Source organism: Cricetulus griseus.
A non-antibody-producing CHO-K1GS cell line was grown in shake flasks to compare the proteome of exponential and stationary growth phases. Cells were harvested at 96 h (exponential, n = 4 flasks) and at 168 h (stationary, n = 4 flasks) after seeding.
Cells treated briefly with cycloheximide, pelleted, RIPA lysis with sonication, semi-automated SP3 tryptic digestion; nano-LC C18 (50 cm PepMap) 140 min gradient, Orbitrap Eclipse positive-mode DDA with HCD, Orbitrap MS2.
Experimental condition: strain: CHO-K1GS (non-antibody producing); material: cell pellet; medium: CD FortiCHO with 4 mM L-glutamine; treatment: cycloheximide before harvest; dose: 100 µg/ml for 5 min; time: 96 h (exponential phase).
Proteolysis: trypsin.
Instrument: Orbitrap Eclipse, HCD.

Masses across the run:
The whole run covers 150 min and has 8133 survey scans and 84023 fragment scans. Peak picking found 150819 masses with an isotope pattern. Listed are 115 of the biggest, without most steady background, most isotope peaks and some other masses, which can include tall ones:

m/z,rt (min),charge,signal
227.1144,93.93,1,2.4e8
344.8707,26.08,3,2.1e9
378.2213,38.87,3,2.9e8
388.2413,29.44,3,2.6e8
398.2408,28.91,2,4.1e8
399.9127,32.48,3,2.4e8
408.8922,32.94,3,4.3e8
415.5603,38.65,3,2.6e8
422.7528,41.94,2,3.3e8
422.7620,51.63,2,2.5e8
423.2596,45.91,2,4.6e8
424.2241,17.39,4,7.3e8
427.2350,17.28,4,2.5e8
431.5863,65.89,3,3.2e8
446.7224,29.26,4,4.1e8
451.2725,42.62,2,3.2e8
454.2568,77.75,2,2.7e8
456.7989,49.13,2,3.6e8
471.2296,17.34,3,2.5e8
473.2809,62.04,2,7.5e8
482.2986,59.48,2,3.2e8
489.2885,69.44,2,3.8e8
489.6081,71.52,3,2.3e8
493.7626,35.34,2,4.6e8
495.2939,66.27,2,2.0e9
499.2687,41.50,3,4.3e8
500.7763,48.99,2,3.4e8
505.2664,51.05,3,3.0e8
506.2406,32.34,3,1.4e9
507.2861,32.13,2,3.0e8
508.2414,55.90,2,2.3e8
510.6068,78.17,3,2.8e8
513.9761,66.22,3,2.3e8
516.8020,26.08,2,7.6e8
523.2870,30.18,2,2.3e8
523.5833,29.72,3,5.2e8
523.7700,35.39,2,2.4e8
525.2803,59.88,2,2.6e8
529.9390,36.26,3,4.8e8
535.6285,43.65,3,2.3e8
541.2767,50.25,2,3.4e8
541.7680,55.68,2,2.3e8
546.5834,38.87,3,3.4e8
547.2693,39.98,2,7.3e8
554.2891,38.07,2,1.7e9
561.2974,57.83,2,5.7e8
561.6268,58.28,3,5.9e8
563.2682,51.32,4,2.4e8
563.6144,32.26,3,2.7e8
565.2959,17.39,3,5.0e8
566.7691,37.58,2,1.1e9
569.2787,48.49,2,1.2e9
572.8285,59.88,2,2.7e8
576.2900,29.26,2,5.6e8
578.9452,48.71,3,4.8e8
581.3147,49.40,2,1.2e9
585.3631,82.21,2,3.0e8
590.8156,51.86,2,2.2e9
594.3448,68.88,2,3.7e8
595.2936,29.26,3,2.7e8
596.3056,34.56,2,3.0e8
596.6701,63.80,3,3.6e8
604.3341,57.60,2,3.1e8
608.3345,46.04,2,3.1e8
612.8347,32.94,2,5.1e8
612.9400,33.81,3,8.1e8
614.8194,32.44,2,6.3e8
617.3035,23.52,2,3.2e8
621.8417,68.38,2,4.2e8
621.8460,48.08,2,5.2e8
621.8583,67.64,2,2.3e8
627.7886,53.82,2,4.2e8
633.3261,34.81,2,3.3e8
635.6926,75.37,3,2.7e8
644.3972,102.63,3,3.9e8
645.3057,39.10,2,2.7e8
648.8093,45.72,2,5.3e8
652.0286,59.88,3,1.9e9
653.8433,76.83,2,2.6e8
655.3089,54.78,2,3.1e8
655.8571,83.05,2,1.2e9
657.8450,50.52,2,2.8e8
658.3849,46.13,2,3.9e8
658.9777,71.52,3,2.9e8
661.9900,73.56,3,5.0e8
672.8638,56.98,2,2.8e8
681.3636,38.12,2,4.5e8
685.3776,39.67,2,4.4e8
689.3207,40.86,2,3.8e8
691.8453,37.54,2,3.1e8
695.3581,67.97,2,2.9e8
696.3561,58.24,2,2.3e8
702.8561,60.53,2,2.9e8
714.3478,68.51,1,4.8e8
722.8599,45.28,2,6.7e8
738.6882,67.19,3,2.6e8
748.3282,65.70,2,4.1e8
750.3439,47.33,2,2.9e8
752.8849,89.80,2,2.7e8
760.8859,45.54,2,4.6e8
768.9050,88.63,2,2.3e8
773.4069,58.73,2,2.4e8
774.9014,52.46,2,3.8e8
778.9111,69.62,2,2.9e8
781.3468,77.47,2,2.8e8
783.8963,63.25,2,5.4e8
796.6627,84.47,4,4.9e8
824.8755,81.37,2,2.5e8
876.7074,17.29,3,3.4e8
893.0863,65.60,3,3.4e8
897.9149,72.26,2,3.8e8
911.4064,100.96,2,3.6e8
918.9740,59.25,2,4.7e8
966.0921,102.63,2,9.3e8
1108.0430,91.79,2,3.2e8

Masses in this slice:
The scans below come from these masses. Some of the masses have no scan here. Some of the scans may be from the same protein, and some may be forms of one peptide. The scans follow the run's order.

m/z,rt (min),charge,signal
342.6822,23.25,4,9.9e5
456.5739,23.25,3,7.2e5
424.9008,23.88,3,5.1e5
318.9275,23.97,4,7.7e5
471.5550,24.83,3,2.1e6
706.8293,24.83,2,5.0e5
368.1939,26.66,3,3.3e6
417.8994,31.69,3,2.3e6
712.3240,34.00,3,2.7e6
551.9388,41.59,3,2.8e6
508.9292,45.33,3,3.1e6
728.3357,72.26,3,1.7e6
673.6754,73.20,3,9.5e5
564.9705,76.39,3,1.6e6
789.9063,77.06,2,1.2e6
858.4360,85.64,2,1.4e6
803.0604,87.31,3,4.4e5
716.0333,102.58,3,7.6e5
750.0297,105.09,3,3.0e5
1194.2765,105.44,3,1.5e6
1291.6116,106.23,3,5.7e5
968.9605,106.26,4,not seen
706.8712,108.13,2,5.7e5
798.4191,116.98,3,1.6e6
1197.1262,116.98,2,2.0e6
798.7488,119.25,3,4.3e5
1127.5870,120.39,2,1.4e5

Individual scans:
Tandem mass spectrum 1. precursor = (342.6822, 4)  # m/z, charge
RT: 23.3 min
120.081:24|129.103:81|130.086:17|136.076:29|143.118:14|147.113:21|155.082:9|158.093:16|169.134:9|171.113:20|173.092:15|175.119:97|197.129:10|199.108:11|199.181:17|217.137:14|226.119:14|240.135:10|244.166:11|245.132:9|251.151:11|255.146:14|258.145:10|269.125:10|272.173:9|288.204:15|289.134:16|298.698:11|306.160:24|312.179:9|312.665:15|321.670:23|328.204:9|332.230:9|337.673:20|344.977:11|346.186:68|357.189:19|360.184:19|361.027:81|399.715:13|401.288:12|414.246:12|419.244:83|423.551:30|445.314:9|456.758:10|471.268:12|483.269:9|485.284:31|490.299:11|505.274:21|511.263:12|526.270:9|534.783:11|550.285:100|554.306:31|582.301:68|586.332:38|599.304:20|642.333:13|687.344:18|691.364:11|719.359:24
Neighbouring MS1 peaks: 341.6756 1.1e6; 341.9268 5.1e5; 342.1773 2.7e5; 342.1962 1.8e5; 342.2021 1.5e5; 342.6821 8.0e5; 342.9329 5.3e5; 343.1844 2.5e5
Identified fragments:
175.119 y1
306.160 y2
419.244 y3
550.285 y4
687.344 y5
534.783 y8^2
599.304 y9^2
423.551 y10^3
171.113 b2
158.093 y1-17
289.134 y2-17
526.270 y8-17^2
143.118 a2
357.189 internal AER
511.263 internal ERPQ
Interpretation: VAERPQHMLMR (confidence 0.99)
Protein: Ribonucleoside-diphosphate reductase (Rrm1, G3I3B7)

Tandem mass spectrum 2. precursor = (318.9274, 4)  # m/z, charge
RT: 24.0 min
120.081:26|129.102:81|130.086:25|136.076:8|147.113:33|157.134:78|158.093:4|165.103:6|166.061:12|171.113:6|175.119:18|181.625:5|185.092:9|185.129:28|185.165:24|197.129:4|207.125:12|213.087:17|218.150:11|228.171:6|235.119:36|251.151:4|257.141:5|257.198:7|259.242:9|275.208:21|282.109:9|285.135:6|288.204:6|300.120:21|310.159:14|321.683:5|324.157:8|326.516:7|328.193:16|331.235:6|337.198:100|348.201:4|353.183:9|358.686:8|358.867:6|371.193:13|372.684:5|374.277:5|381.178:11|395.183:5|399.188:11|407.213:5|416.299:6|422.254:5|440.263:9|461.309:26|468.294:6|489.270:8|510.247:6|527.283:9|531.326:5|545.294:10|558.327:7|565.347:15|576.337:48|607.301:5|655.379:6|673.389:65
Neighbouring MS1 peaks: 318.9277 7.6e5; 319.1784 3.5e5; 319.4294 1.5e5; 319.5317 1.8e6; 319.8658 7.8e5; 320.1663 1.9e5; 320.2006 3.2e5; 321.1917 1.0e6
Identified fragments:
147.113 y1
218.150 y2
331.235 y3
468.294 y4
565.347 y5
489.270 y8^2
326.516 y8^3
358.867 y9^3
129.102 y1-18
130.086 y1-17
171.113 a2
120.081 imm F
Interpretation: TPPHFQPHLAK (confidence 0.90)
Protein: Kinesin-like protein KIF15 (H671_4g13212, A0A061I2E3)
Likely also present: ALVPDSVKK [z=3] - b2 185.129, y2 275.208, y3 374.277, y4 461.309, y5 576.337, y6 673.389

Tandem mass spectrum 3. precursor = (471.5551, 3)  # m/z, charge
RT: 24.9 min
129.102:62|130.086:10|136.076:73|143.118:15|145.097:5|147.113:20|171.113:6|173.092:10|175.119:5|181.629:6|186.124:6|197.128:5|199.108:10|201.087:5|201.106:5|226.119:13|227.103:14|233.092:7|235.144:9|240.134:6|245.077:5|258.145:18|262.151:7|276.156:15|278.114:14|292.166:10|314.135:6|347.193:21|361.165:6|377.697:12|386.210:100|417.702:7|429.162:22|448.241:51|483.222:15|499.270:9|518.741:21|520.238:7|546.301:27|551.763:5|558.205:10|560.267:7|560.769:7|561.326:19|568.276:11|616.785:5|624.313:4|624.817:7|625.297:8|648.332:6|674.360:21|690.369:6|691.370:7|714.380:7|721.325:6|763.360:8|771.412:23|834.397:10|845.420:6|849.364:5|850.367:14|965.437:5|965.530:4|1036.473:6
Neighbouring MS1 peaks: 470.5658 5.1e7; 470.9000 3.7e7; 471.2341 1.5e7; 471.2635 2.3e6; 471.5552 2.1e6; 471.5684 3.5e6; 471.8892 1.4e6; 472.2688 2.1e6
Identified fragments:
175.119 y1
262.151 y2
520.238 y4
648.332 y5
763.360 y6
834.397 y7
417.702 y7^2
965.437 y8
483.222 y8^2
1036.473 y9
518.741 y9^2
568.276 y10^2
625.297 y11^2
278.114 b2
616.785 y11-17^2
136.076 imm Y
Interpretation: YNVAMADKEESR (confidence 0.99)
Protein: Kinesin-like protein KIF15 (H671_4g13212, A0A061I2E3)
Likely also present: YKPESDELTAEK [z=3] - y1 147.113, y2 276.156, b2 292.166, y3 347.193, y4 448.241, y5 561.326, y6 690.369, b7 849.364

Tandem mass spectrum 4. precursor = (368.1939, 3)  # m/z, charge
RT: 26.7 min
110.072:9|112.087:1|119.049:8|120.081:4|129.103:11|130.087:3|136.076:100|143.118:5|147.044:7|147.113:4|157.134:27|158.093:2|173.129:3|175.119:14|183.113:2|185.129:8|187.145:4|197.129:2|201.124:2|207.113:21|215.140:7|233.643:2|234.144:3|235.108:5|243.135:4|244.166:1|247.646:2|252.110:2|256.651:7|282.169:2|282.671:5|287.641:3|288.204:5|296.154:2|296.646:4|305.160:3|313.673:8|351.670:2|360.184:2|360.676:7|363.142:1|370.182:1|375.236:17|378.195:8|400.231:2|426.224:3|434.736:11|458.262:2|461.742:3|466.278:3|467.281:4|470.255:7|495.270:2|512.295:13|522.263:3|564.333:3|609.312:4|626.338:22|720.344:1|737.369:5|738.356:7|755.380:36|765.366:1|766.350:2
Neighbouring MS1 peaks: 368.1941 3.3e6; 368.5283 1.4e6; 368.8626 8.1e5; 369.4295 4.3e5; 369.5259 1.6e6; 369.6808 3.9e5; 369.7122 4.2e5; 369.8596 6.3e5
Identified fragments:
175.119 y1
288.204 y2
375.236 y3
512.295 y4
256.651 y4^2
626.338 y5
313.673 y5^2
755.380 y6
378.195 y6^2
434.736 y7^2
470.255 y8^2
235.108 b2
158.093 y1-17
495.270 y4-17
247.646 y4-18^2
609.312 y5-17
305.160 y5-17^2
737.369 y6-18
738.356 y6-17
426.224 y7-17^2
461.742 y8-17^2
207.113 a2
157.134 internal AI-28
173.129 internal SL-28
183.113 internal SL-18
185.129 internal AI
201.124 internal SL
215.140 internal IE-28
243.135 internal IE
252.110 internal NH
110.072 imm H
112.087 imm R-17
136.076 imm Y
Interpretation: YAIENHSLR (confidence 0.99)
Protein: Kinesin-like protein KIF15 (H671_4g13212, A0A061I2E3)

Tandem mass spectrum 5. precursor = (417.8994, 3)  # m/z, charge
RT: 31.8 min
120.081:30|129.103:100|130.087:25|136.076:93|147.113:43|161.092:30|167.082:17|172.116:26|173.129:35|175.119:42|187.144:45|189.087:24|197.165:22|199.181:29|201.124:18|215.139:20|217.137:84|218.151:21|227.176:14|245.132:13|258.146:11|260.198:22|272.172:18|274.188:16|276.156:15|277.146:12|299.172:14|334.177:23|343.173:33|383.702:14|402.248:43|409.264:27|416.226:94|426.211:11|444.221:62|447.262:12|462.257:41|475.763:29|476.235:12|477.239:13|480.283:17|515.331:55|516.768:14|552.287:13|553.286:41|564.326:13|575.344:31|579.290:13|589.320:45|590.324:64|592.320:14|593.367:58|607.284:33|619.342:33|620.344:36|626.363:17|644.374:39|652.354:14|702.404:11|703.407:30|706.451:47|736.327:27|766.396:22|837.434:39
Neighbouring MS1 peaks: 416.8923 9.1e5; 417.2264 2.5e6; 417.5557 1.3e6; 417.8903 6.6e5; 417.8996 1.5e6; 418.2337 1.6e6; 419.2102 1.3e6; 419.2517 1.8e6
Identified fragments:
175.119 y1
416.226 y4
553.286 y5
277.146 y5^2
652.354 y6
766.396 y7
383.702 y7^2
837.434 y8
475.763 y9^2
189.087 b2
161.092 a2
Interpretation: TSIIANVHPGSR (confidence 0.99)
Protein: Kinesin-like protein KIF15 (H671_4g13212, A0A061I2E3)
Likely also present: RADTYELQVR [z=3] - y2 274.188, b3 343.173, y3 402.248, b4 444.221, y4 515.331, b5 607.284, y5 644.374, b6 736.327

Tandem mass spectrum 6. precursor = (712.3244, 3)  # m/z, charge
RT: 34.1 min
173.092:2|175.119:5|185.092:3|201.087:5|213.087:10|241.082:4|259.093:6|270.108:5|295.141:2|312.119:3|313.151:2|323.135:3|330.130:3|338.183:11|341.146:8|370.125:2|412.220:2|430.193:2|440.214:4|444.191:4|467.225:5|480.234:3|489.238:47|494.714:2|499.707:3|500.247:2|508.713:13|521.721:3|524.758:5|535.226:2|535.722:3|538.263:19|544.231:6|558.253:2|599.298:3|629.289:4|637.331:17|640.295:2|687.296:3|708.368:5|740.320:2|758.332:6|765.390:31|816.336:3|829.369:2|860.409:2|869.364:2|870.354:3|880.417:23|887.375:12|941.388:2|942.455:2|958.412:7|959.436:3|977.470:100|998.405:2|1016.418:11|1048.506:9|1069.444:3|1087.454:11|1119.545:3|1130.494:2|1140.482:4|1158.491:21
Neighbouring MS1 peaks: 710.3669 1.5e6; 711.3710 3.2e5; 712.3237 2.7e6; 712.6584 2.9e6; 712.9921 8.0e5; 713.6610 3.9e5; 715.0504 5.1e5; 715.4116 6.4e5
Identified fragments:
175.119 y1
338.183 y2
467.225 y3
538.263 y4
637.331 y5
708.368 y6
765.390 y7
880.417 y8
977.470 y9
489.238 y9^2
1048.506 y10
524.758 y10^2
1119.545 y11
201.087 b2
500.247 b5
629.289 b6
758.332 b7
887.375 b8
444.191 b8^2
1016.418 b9
508.713 b9^2
1087.454 b10
544.231 b10^2
1158.491 b11
480.234 y9-18^2
959.436 y18-17^2
185.092 b4-17^2
740.320 b7-18
869.364 b8-18
870.354 b8-17
998.405 b9-18
499.707 b9-18^2
1069.444 b10-18
535.226 b10-18^2
535.722 b10-17^2
1140.482 b11-18
173.092 a2
1130.494 a11
213.087 internal PD
241.082 internal EE-18
259.093 internal EE
270.108 internal PDG
312.119 internal EEA-18
330.130 internal EEA
341.146 internal APDG
440.214 internal PDGAV
Interpretation: AEKGNEEEEAAPDGAVAEYR (confidence 0.99)
Protein: Spliceosome-associated protein CWC27 homolog (Cwc27, G3HXI0)

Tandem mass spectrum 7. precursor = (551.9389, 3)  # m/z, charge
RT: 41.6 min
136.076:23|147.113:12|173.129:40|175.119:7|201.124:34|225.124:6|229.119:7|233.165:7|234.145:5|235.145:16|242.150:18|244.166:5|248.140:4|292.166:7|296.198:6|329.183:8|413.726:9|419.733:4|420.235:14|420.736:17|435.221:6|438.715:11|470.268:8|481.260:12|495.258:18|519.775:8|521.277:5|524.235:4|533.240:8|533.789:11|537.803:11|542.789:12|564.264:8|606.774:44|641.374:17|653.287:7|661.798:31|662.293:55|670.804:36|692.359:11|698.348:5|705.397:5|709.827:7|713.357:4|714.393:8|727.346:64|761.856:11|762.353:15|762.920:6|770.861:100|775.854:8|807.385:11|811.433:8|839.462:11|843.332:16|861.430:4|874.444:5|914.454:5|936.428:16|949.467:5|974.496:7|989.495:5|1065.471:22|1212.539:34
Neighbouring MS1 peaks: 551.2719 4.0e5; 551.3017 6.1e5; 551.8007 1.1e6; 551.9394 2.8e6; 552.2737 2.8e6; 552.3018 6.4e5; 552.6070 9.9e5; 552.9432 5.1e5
Identified fragments:
147.113 y1
234.145 y2
435.221 y4
564.264 y5
692.359 y6
807.385 y7
936.428 y8
1065.471 y9
533.240 y9^2
1212.539 y10
606.774 y10^2
670.804 y11^2
727.346 y12^2
770.861 y13^2
201.124 b2
524.235 y9-18^2
661.798 y11-18^2
662.293 y11-17^2
761.856 y13-18^2
762.353 y13-17^2
296.198 b3-18
173.129 a2
242.150 internal LQ
329.183 internal SLQ
Interpretation: LSLQFEEDKENSSK (confidence 0.99)
Protein: Kinesin-like protein KIF15 (H671_4g13212, A0A061I2E3)

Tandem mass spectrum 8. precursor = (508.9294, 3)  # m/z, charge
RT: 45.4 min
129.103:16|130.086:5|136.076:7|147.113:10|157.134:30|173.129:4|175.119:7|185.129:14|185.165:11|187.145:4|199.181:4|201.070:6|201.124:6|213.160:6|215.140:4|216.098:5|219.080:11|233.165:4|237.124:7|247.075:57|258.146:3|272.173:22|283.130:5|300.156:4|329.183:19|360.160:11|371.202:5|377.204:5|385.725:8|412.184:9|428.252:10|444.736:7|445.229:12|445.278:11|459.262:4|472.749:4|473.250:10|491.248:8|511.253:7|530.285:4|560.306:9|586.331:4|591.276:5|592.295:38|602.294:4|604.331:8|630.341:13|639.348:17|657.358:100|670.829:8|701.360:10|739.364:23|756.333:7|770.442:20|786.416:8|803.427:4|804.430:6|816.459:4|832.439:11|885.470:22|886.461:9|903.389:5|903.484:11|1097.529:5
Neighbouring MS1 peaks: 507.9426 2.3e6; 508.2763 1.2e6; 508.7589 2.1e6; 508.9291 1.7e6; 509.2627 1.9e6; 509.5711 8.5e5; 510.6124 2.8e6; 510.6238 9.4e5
Identified fragments:
147.113 y1
377.204 y3
491.248 y4
592.295 y5
739.364 y6
1097.529 y9
670.829 y11^2
185.129 b2
428.252 b4
639.348 b6
786.416 b7
129.103 y1-18
130.086 y1-17
258.146 y2-18
237.124 y4-18^2
157.134 a2
Interpretation: ALKDPNFFTNTEK (confidence 0.99)
Protein: Kinesin-like protein KIF15 (H671_4g13212, A0A061I2E3)
Likely also present: MDLPDAQVK [z=2] - b2 247.075, b3 360.160, y4 445.278, y5 560.306, y6 657.358, y7 770.442, y8 885.470

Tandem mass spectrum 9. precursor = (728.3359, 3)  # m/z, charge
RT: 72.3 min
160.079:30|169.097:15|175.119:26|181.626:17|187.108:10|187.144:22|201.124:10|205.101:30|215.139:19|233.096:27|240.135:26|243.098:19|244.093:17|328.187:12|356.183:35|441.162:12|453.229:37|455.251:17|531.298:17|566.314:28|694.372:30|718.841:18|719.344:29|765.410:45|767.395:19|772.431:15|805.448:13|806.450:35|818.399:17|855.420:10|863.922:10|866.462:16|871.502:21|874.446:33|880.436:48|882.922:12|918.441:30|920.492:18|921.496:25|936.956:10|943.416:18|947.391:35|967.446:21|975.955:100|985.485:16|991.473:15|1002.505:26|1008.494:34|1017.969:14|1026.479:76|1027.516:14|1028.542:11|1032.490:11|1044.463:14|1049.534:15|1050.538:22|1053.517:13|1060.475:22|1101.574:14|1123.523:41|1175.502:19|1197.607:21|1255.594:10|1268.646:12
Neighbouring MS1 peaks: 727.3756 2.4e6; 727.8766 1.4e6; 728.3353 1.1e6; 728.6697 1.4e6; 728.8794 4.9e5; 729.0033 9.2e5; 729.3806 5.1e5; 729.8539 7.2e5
Identified fragments:
175.119 y1
453.229 y3
566.314 y4
694.372 y5
765.410 y6
880.436 y7
1008.494 y8
1123.523 y9
818.399 y13^2
882.922 y14^2
918.441 y15^2
975.955 y16^2
1026.479 y17^2
233.096 b2
947.391 b8
1060.475 b9
1175.502 b10
991.473 y8-17
967.446 y16-17^2
1017.969 y17-17^2
205.101 a2
244.093 internal DQ
Interpretation: MTDAERDQIDQDAQIFMR (confidence 0.99)
Protein: Syntaxin-18 (Stx18, A0A9J7KDZ5)

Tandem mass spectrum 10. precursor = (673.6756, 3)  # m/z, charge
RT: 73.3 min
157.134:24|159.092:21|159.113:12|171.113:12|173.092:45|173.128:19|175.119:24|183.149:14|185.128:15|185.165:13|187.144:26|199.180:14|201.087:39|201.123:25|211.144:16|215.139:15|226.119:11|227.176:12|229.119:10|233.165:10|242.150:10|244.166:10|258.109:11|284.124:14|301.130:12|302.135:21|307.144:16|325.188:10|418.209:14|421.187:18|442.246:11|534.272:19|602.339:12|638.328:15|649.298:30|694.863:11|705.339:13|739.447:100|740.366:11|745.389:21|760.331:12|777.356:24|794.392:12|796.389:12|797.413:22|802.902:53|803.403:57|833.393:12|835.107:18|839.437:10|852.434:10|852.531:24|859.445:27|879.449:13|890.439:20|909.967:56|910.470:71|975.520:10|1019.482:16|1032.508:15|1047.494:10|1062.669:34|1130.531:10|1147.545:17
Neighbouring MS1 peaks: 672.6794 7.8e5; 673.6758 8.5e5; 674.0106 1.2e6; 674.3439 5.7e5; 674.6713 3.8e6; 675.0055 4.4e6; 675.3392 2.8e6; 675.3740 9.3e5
Identified fragments:
307.144 y2
421.187 y3
534.272 y4
649.298 y5
777.356 y6
890.439 y7
1019.482 y8
1147.545 y9
638.328 y10^2
694.863 y11^2
745.389 y12^2
802.902 y13^2
859.445 y14^2
909.967 y15^2
201.087 b2
302.135 b3
760.331 y6-17
794.392 y13-17^2
284.124 b3-18
173.092 a2
803.403 y13^2 M+1
910.470 y15^2 M+1
Interpretation: AETIDTLKQELQDINC[+57.0215]K (confidence 0.99)
Protein: Kinesin-like protein KIF15 (H671_4g13212, A0A061I2E3)

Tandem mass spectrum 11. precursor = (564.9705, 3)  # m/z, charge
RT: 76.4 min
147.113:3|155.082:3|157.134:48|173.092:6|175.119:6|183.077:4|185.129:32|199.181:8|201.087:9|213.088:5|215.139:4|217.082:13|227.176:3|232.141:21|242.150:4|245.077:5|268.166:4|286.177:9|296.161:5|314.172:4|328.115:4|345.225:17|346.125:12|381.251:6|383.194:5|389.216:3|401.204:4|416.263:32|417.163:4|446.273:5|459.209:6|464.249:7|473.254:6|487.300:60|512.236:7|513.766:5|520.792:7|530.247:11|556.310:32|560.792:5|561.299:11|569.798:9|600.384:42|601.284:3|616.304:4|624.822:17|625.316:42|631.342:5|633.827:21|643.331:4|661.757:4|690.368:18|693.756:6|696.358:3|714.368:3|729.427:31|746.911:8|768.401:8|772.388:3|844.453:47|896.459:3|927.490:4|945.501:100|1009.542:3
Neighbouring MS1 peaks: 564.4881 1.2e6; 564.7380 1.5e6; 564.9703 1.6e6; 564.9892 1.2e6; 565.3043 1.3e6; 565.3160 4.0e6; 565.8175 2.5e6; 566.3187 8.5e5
Identified fragments:
147.113 y1
389.216 y3
631.342 y5
768.401 y6
896.459 y7
1009.542 y8
569.798 y9^2
633.827 y10^2
690.368 y11^2
746.911 y12^2
201.087 b2
314.172 b3
560.792 y9-18^2
624.822 y10-18^2
625.316 y10-17^2
183.077 b2-18
296.161 b3-18
173.092 a2
286.177 a3
Interpretation: EALIQELQHELNQK (confidence 0.99)
Protein: Kinesin-like protein KIF15 (H671_4g13212, A0A061I2E3)
Likely also present: ALTDELAALGR [z=2] - y1 175.119, b2 185.129, y2 232.141, y3 345.225, b4 401.204, y4 416.263, y5 487.300, b5 530.247, y6 600.384, b6 643.331, b7 714.368, y7 729.427, y8 844.453, y9 945.501

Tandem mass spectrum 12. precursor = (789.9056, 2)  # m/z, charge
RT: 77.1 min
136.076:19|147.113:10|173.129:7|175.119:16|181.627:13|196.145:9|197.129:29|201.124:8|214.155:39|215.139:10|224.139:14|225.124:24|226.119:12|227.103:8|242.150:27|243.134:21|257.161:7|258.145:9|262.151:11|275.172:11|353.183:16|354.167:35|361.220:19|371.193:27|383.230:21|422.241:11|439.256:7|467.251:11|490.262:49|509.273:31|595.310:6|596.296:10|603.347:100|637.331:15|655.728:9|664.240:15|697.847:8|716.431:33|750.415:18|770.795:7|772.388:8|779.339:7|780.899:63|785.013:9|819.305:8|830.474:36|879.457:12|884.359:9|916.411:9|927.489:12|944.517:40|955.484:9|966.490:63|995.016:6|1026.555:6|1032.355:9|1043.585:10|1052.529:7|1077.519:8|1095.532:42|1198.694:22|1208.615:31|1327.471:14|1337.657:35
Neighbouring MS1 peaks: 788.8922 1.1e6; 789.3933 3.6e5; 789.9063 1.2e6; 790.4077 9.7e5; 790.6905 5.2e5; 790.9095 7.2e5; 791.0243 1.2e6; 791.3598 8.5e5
Identified fragments:
147.113 y1
275.172 y2
422.241 y3
509.273 y4
637.331 y5
750.415 y6
879.457 y7
966.490 y8
1095.532 y9
1208.615 y10
1337.657 y11
242.150 b2
371.193 b3
257.161 y2-18
258.145 y2-17
1077.519 y9-18
224.139 b2-18
225.124 b2-17
353.183 b3-18
354.167 b3-17
467.251 b4-17
595.310 b5-18
596.296 b5-17
1052.529 b9-18
214.155 a2
780.899 parent-18^2
215.139 internal LE-28
243.134 internal LE
Interpretation: QLELESELQSFQK (confidence 0.99)
Protein: Kinesin-like protein KIF15 (H671_4g13212, A0A061I2E3)

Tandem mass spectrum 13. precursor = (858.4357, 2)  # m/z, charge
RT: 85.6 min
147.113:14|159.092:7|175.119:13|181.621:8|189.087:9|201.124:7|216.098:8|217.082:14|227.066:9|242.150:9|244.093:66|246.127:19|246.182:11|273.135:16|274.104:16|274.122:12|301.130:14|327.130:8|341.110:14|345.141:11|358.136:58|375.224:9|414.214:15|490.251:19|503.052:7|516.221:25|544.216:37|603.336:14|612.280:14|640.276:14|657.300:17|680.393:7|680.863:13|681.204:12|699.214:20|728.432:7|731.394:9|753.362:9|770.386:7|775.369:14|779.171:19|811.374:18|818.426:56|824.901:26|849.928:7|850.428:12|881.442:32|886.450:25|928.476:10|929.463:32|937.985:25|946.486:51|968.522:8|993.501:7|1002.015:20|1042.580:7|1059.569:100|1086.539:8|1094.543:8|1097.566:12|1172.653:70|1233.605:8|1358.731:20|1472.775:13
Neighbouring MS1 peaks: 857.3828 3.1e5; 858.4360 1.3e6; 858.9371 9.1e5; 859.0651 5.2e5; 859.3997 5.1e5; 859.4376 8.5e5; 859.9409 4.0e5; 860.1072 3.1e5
Identified fragments:
147.113 y1
246.182 y2
375.224 y3
490.251 y4
603.336 y5
731.394 y6
818.426 y7
946.486 y8
1059.569 y9
1172.653 y10
1358.731 y11
1472.775 y12
244.093 b2
358.136 b3
544.216 b4
657.300 b5
770.386 b6
928.476 y8-18
929.463 y8-17
227.066 b2-17
341.110 b3-17
640.276 b5-17
753.362 b6-17
216.098 a2
516.221 a4
849.928 parent-17^2
242.150 internal LQ
273.135 internal NW-28
301.130 internal NW
414.214 internal NWL
159.092 imm W
850.428 parent-17^2 M+1
Interpretation: DQNWLLQSQLDEVK (confidence 0.99)
Protein: Kinesin-like protein KIF15 (H671_4g13212, A0A061I2E3)

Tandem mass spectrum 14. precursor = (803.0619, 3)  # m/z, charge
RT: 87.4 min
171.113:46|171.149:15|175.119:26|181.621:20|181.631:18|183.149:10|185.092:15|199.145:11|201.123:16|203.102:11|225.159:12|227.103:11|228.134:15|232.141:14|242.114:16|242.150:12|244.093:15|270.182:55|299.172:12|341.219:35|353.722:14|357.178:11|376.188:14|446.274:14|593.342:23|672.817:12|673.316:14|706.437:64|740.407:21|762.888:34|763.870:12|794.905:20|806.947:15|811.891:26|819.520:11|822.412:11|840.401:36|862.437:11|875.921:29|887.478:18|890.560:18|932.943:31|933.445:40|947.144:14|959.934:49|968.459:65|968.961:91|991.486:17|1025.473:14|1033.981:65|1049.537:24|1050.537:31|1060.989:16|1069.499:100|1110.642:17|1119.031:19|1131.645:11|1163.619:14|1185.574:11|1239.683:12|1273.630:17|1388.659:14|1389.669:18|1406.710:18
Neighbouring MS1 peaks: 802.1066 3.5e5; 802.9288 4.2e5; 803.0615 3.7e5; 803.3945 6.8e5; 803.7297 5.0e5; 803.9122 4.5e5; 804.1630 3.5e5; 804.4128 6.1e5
Identified fragments:
175.119 y1
232.141 y2
446.274 y4
593.342 y5
740.407 y6
887.478 y7
1273.630 y11
1388.659 y12
811.891 y14^2
840.401 y15^2
875.921 y16^2
932.943 y17^2
968.459 y18^2
1033.981 y19^2
1069.499 y20^2
1119.031 y21^2
171.113 b2
270.182 b3
341.219 b4
1025.473 y19-17^2
1060.989 y20-17^2
933.445 y17^2 M+1
968.961 y18^2 M+1
1389.669 y12 M+1
Interpretation: GLVAMANAGPHDNGSQFFFTLGR (confidence 0.99)
Protein: Spliceosome-associated protein CWC27 homolog (Cwc27, G3HXI0)

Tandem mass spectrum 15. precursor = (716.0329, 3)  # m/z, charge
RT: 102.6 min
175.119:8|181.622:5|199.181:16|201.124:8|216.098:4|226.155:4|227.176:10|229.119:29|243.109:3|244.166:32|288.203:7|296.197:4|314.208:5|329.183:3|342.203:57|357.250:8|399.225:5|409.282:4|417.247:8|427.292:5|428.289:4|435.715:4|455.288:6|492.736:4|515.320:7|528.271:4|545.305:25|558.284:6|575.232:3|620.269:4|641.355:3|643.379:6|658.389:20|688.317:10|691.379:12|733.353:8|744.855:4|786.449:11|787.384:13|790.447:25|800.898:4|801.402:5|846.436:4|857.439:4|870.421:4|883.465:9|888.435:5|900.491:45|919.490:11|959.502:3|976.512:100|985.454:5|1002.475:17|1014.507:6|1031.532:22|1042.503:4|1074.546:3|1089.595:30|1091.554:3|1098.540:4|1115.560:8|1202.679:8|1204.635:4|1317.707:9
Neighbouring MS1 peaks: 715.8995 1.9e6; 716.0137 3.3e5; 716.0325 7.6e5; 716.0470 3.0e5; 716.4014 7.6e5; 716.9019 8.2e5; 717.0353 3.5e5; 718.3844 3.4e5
Identified fragments:
175.119 y1
288.203 y2
417.247 y3
545.305 y4
658.389 y5
786.449 y6
900.491 y7
1031.532 y8
575.232 b5
688.317 b6
787.384 b7
888.435 b8
1002.475 b9
1115.560 b10
558.284 b10^2
744.855 b13^2
801.402 b14^2
883.465 y7-17
1014.507 y8-17
870.421 b8-18
435.715 b8-18^2
985.454 b9-17
492.736 b9-18^2
1098.540 b10-17
296.197 internal LVT-18
314.208 internal LVT
329.183 internal TNL
Interpretation: DSDKELVTNLMNQIQELR (confidence 0.99)
Protein: Kinesin-like protein KIF15 (H671_4g13212, A0A061I2E3)
Likely also present: IDLLGEFQSALPK [z=2] - b2 229.119, y2 244.166, b3 342.203, y3 357.250, y4 428.289, b4 455.288, y5 515.320, b6 641.355, y6 643.379, y7 790.447, y8 919.490, y9 976.512, b10 1074.546, y10 1089.595, y11 1202.679, y12 1317.707

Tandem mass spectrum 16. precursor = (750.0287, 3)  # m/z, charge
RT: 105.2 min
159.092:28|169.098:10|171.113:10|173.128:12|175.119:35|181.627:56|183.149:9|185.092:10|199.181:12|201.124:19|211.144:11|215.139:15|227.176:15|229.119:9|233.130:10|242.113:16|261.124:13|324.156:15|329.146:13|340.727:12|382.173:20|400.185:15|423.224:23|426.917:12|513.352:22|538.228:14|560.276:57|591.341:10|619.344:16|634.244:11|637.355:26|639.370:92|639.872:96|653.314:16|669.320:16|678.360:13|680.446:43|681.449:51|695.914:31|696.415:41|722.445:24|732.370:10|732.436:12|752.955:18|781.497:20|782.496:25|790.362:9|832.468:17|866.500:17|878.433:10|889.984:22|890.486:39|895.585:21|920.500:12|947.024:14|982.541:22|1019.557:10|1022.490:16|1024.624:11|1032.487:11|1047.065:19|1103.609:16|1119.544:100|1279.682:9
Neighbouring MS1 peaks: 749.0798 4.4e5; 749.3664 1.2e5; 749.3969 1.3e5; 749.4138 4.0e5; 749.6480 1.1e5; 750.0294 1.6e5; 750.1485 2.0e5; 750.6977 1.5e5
Identified fragments:
175.119 y1
678.360 y6
878.433 y8
1022.490 y10
1119.544 y11
560.276 y11^2
653.314 y12^2
1032.487 y22^2
185.092 b2
242.113 b3
329.146 b4
400.185 b5
732.370 y7-17
382.173 b5-18
669.320 b8-18
159.092 imm W
Interpretation: [+42.0106]-AAGSASSLGGAAWPGSEAGDFLAR (confidence 0.90)
Protein: 40-kDa huntingtin-associated protein (LOC113837507, A0A8C2LUP6)

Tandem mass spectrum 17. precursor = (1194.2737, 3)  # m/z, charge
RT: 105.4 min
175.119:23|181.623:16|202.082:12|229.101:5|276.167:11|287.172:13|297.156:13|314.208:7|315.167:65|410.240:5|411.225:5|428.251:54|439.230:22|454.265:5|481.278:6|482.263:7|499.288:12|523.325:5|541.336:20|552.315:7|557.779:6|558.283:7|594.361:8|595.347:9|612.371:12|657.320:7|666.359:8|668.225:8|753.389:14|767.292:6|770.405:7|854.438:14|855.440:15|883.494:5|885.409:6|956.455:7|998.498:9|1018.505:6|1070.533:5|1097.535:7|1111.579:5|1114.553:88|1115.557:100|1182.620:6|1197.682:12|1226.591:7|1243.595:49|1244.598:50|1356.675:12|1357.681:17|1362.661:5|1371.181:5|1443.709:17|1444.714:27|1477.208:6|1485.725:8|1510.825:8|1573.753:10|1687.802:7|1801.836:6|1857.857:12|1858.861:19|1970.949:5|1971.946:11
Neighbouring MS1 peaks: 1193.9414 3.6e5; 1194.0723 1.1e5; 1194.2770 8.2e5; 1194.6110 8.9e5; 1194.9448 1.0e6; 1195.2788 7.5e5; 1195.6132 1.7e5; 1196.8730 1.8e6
Identified fragments:
175.119 y1
276.167 y2
439.230 y3
552.315 y4
666.359 y5
753.389 y6
854.438 y7
1114.553 y9
557.779 y9^2
1243.595 y10
1356.675 y11
1443.709 y12
1801.836 y15
1858.861 y16
1971.946 y17
202.082 b2
315.167 b3
428.251 b4
541.336 b5
612.371 b6
1097.535 y9-17
1362.661 y25-17^2
297.156 b3-18
410.240 b4-18
411.225 b4-17
523.325 b5-18
594.361 b6-18
595.347 b6-17
287.172 a3
229.101 internal PM
314.208 internal SLL
558.283 y9^2 M+1
855.440 y7 M+1
1115.557 y9 M+1
1244.598 y10 M+1
1357.681 y11 M+1
1444.714 y12 M+1
Interpretation: NSLLIAPMPTASTAQILGNN[+0.9840]ESIEPYTSNIYTR (confidence 0.50); alternatively NSLLIAPMPTASTAQILGN[+0.9840]NESIEPYTSNIYTR (confidence 0.20); alternatively NSLLIAPMPTASTAQILGNNESIEPYTSNIYTR with an M+1 precursor (confidence 0.20)
Protein: Ribonucleoside-diphosphate reductase (Rrm1, G3I3B7)

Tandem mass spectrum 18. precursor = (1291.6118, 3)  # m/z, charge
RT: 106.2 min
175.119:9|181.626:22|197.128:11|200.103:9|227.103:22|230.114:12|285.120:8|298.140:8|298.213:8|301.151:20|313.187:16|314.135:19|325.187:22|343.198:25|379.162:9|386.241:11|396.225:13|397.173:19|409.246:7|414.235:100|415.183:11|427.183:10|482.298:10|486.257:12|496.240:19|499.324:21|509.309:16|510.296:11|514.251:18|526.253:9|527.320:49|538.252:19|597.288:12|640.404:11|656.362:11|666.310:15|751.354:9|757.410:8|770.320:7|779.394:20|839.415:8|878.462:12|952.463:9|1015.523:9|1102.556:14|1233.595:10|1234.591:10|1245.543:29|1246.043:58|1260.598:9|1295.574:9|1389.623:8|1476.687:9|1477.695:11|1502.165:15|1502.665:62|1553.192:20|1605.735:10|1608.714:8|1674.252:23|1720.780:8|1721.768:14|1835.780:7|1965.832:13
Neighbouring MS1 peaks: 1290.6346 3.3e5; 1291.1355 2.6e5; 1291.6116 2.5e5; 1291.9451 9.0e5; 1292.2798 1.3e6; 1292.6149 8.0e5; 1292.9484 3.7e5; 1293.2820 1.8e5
Identified fragments:
538.252 y4
666.310 y5
779.394 y6
878.462 y7
1015.523 y8
1102.556 y9
1233.595 y10
1476.687 y12
1605.735 y13
1720.780 y14
1835.780 y15
1245.543 y21^2
1502.165 y26^2
343.198 b3
414.235 b4
527.320 b5
640.404 b6
1721.768 y30-17^2
197.128 b2-18
325.187 b3-18
396.225 b4-18
509.309 b5-18
510.296 b5-17
386.241 a4
499.324 a5
200.103 internal QA
227.103 internal PE
230.114 internal TQ
298.140 internal PEA
298.213 internal AII
301.151 internal TQA
313.187 internal QAI
314.135 internal PES
415.183 internal TPES
427.183 internal PEAE
514.251 internal PESTV
526.253 internal PEAEV
1234.591 y10 M+1
1246.043 y21^2 M+1
1477.695 y12 M+1
Interpretation: LTQAIIETPESTVPEAEVEDDEGWMSHVLQFEDK (confidence 0.99)
Protein: Spliceosome-associated protein CWC27 homolog (Cwc27, G3HXI0)

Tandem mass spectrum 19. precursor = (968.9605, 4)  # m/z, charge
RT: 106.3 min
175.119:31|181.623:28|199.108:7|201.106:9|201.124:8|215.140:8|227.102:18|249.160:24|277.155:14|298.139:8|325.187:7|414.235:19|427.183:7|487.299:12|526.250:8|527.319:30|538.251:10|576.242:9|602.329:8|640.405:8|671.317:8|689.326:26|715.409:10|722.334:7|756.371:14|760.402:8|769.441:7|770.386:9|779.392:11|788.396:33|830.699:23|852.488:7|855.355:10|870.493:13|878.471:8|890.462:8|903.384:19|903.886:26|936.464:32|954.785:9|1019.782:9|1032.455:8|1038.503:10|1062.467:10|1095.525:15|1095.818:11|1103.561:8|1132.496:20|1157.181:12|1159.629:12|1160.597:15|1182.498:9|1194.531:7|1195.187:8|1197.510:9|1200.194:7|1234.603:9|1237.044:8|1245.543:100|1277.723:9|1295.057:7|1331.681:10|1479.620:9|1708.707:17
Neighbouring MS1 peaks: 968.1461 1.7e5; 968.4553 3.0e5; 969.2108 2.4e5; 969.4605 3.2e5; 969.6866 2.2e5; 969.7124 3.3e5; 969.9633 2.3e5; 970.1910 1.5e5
The same neutral mass as scan 18, in a different charge state and at about the same time. The peaks in common include scan 18's b4, b5, b6, y4, y6, y7 and y21^2.
Identified fragments:
538.251 y4
779.392 y6
878.471 y7
1032.455 y17^2
1132.496 y19^2
1245.543 y21^2
830.699 y21^3
215.140 b2
414.235 b4
527.319 b5
640.405 b6
769.441 b7
870.493 b8
325.187 b3-18
852.488 b8-18
298.139 internal PEA
427.183 internal PEAE
526.250 internal PEAEV
Interpretation: LTQAIIETPESTVPEAEVEDDEGWMSHVLQFEDK (confidence 0.90)
Protein: Spliceosome-associated protein CWC27 homolog (Cwc27, G3HXI0)

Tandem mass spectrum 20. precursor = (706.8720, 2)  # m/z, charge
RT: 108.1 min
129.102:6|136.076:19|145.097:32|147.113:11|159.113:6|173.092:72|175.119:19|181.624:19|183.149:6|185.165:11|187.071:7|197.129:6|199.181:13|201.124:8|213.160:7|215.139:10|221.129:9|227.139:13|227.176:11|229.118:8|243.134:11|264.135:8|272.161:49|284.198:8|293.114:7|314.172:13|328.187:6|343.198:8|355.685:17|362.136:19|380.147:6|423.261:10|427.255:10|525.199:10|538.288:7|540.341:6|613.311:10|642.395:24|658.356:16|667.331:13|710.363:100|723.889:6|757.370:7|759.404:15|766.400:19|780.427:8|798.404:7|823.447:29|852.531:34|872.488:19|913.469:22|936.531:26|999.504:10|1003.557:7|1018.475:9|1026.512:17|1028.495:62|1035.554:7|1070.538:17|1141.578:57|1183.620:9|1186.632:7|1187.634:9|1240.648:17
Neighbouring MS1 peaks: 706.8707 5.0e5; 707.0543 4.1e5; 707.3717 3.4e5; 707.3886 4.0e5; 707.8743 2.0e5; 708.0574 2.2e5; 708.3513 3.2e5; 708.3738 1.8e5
Identified fragments:
147.113 y1
423.261 y3
538.288 y4
667.331 y5
766.400 y6
913.469 y7
1028.495 y8
1141.578 y9
1240.648 y10
173.092 b2
272.161 b3
129.102 y1-18
145.097 a2
284.198 internal AVL
328.187 internal VLD
136.076 imm Y
Interpretation: TAVLDFVEDYLK (confidence 0.99)
Protein: Syntaxin-18 (Stx18, A0A9J7KDZ5)
Likely also present: IEALLSGEGEAILLPYQFR [z=3] - y1 175.119, b2 243.134, b3 314.172, b4 427.255, b5 540.341, y4 613.311, y5 710.363, y6 823.447, y7 936.531, b10 999.504, b11 1070.538, b12 1183.620

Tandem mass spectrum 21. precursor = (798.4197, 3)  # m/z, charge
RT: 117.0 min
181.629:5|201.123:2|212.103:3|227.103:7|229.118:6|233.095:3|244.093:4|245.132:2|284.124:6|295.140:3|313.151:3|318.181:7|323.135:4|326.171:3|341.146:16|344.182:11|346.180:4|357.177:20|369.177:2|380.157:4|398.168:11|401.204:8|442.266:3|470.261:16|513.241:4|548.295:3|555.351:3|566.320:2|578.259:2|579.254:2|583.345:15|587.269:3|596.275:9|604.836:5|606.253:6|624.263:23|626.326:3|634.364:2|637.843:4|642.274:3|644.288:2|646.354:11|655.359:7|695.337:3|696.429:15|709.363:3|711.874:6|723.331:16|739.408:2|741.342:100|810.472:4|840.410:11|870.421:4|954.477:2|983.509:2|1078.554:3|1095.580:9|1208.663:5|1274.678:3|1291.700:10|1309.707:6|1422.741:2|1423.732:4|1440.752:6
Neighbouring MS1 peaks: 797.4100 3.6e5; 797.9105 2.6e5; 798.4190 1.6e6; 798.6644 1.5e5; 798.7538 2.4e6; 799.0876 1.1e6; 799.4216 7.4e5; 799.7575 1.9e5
Identified fragments:
344.182 y3
401.204 y4
587.269 y6
644.288 y7
741.342 y8
840.410 y9
229.118 b2
357.177 b3
470.261 b4
583.345 b5
696.429 b6
810.472 b7
1095.580 b10
1208.663 b11
1309.707 b12
1440.752 b13
326.171 y3-18
723.331 y8-18
566.320 b5-17
1078.554 b10-17
1291.700 b12-18
1422.741 b13-18
1423.732 b13-17
201.123 a2
442.266 a4
555.351 a5
212.103 internal PGG
227.103 internal PE
233.095 internal TM
244.093 internal DQ
245.132 internal ML
284.124 internal EGP
341.146 internal PGGE
346.180 internal ITM
398.168 internal PGGEG
Interpretation: LDQILLNGNNITMLVPGGEGPEV (confidence 0.99)
Protein: U6 snRNA-associated Sm-like protein LSm5 (Lsm5, A0A8C2M8J4)

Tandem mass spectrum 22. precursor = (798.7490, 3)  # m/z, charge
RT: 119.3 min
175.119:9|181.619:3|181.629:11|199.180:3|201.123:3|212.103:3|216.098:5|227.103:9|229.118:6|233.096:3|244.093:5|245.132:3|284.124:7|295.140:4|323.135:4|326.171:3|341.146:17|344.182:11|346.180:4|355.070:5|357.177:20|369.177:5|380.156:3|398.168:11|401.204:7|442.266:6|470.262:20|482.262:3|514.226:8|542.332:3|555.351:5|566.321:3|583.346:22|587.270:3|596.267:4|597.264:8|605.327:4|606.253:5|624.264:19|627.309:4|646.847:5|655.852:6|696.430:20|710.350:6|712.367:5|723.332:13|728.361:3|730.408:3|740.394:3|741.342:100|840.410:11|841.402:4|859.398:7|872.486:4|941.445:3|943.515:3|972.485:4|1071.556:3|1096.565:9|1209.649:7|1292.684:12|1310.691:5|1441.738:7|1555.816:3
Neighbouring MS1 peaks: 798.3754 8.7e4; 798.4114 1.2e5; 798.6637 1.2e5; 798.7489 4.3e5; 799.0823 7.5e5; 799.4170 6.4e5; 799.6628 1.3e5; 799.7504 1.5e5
Relative to scan 21, the neutral mass is about 0.99 Da heavier. The peaks in common include scan 21's b4, b5, b6, y3, y4, y6, y8 and y9. Shifted by that mass: scan 21's b10 to 1096.565, b11 to 1209.649, b12 to 1310.691, b13 to 1441.738.
Identified fragments:
344.182 y3
401.204 y4
587.270 y6
741.342 y8
840.410 y9
229.118 b2
357.177 b3
470.262 b4
583.346 b5
696.430 b6
1096.565 b10
1209.649 b11
1310.691 b12
1441.738 b13
326.171 y3-18
723.332 y8-18
566.321 b5-17
1292.684 b12-18
201.123 a2
442.266 a4
555.351 a5
212.103 internal PGG
216.098 internal DQ-28
227.103 internal PE
233.096 internal TM
244.093 internal DQ
245.132 internal ML
284.124 internal EGP
341.146 internal PGGE
346.180 internal ITM
398.168 internal PGGEG
Interpretation: LDQILLN[+0.9840]GNNITMLVPGGEGPEV (confidence 0.70); alternatively LDQILLNGN[+0.9840]NITMLVPGGEGPEV (confidence 0.15); alternatively LDQILLNGNN[+0.9840]ITMLVPGGEGPEV (confidence 0.15)
Positional isomers that this scan does not fully resolve.
Protein: U6 snRNA-associated Sm-like protein LSm5 (Lsm5, A0A8C2M8J4)

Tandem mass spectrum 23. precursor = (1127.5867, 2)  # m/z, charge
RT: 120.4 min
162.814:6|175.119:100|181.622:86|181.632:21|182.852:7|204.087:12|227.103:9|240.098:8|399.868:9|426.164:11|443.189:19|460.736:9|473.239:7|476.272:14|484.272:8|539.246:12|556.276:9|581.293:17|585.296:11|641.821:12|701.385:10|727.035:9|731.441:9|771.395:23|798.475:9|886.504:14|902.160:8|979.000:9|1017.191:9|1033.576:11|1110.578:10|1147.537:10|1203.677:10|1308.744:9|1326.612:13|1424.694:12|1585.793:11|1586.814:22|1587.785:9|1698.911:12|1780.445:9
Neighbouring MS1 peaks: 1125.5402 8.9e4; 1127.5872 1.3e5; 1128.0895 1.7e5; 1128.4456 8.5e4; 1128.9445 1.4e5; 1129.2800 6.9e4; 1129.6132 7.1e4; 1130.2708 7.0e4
Identified fragments:
476.272 y4
1585.793 y13
1698.911 y14
443.189 b5
556.276 b6
1424.694 b13
1203.677 y10-18
426.164 b5-17
539.246 b6-17
Interpretation: DANAALLSNYEVYQLLTDLK (confidence 0.90)
Protein: DNA-directed RNA polymerase III subunit RPC9 (Crcp, A0A8C2LQK4)

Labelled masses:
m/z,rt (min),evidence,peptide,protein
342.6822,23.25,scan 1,VAERPQHMLMR,Rrm1
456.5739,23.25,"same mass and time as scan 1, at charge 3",VAERPQHMLMR,Rrm1
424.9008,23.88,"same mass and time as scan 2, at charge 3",TPPHFQPHLAK,Kinesin-like protein KIF15 (A0A061I2E3)
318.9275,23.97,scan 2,TPPHFQPHLAK,Kinesin-like protein KIF15 (A0A061I2E3)
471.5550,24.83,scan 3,YNVAMADKEESR,Kinesin-like protein KIF15 (A0A061I2E3)
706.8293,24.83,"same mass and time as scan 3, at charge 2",YNVAMADKEESR,Kinesin-like protein KIF15 (A0A061I2E3)
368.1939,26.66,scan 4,YAIENHSLR,Kinesin-like protein KIF15 (A0A061I2E3)
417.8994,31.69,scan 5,TSIIANVHPGSR,Kinesin-like protein KIF15 (A0A061I2E3)
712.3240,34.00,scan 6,AEKGNEEEEAAPDGAVAEYR,Cwc27
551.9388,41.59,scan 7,LSLQFEEDKENSSK,Kinesin-like protein KIF15 (A0A061I2E3)
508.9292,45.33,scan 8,ALKDPNFFTNTEK,Kinesin-like protein KIF15 (A0A061I2E3)
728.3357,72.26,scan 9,MTDAERDQIDQDAQIFMR,Stx18
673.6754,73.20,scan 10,AETIDTLKQELQDINC[+57.0215]K,Kinesin-like protein KIF15 (A0A061I2E3)
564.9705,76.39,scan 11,EALIQELQHELNQK,Kinesin-like protein KIF15 (A0A061I2E3)
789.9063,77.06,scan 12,QLELESELQSFQK,Kinesin-like protein KIF15 (A0A061I2E3)
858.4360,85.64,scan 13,DQNWLLQSQLDEVK,Kinesin-like protein KIF15 (A0A061I2E3)
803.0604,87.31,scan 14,GLVAMANAGPHDNGSQFFFTLGR,Cwc27
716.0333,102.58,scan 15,DSDKELVTNLMNQIQELR,Kinesin-like protein KIF15 (A0A061I2E3)
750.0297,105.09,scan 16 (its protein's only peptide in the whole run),[+42.0106]-AAGSASSLGGAAWPGSEAGDFLAR,40-kDa huntingtin-associated protein (A0A8C2LUP6) (rests on one peptide)
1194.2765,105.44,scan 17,NSLLIAPMPTASTAQILGNN[+0.9840]ESIEPYTSNIYTR (modification uncertain),Rrm1
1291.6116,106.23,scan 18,LTQAIIETPESTVPEAEVEDDEGWMSHVLQFEDK,Cwc27
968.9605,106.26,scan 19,LTQAIIETPESTVPEAEVEDDEGWMSHVLQFEDK,Cwc27
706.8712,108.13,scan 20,TAVLDFVEDYLK,Stx18
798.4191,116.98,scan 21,LDQILLNGNNITMLVPGGEGPEV,Lsm5
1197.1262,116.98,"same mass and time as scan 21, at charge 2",LDQILLNGNNITMLVPGGEGPEV,Lsm5
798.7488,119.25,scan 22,LDQILLN[+0.9840]GNNITMLVPGGEGPEV (site uncertain),Lsm5
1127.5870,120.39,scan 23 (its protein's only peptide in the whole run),DANAALLSNYEVYQLLTDLK,Crcp (rests on one peptide)

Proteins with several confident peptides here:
- Scans 1 and 17: 2 peptides of Ribonucleoside-diphosphate reductase (Rrm1, G3I3B7). These scans cover residues 163-173 and 595-627 of its 792 residues.
- Scans 2, 3, 4, 5, 7, 8, 10, 11, 12, 13 and 15: 11 peptides of Kinesin-like protein KIF15 (H671_4g13212, A0A061I2E3). These scans cover residues 388-399, 567-575, 625-637, 667-679, 904-917, 966-983, 990-1018, 1085-1098, 1132-1142 and 1201-1214 of its 1676 residues.
- Scans 6, 14, 18 and 19: 3 peptides of Spliceosome-associated protein CWC27 homolog (Cwc27, G3HXI0). These scans cover residues 97-119, 341-360 and 395-428 of its 471 residues.
- Scans 9 and 20: 2 peptides of Syntaxin-18 (Stx18, A0A9J7KDZ5). These scans cover residues 150-167 and 194-205 of its 396 residues.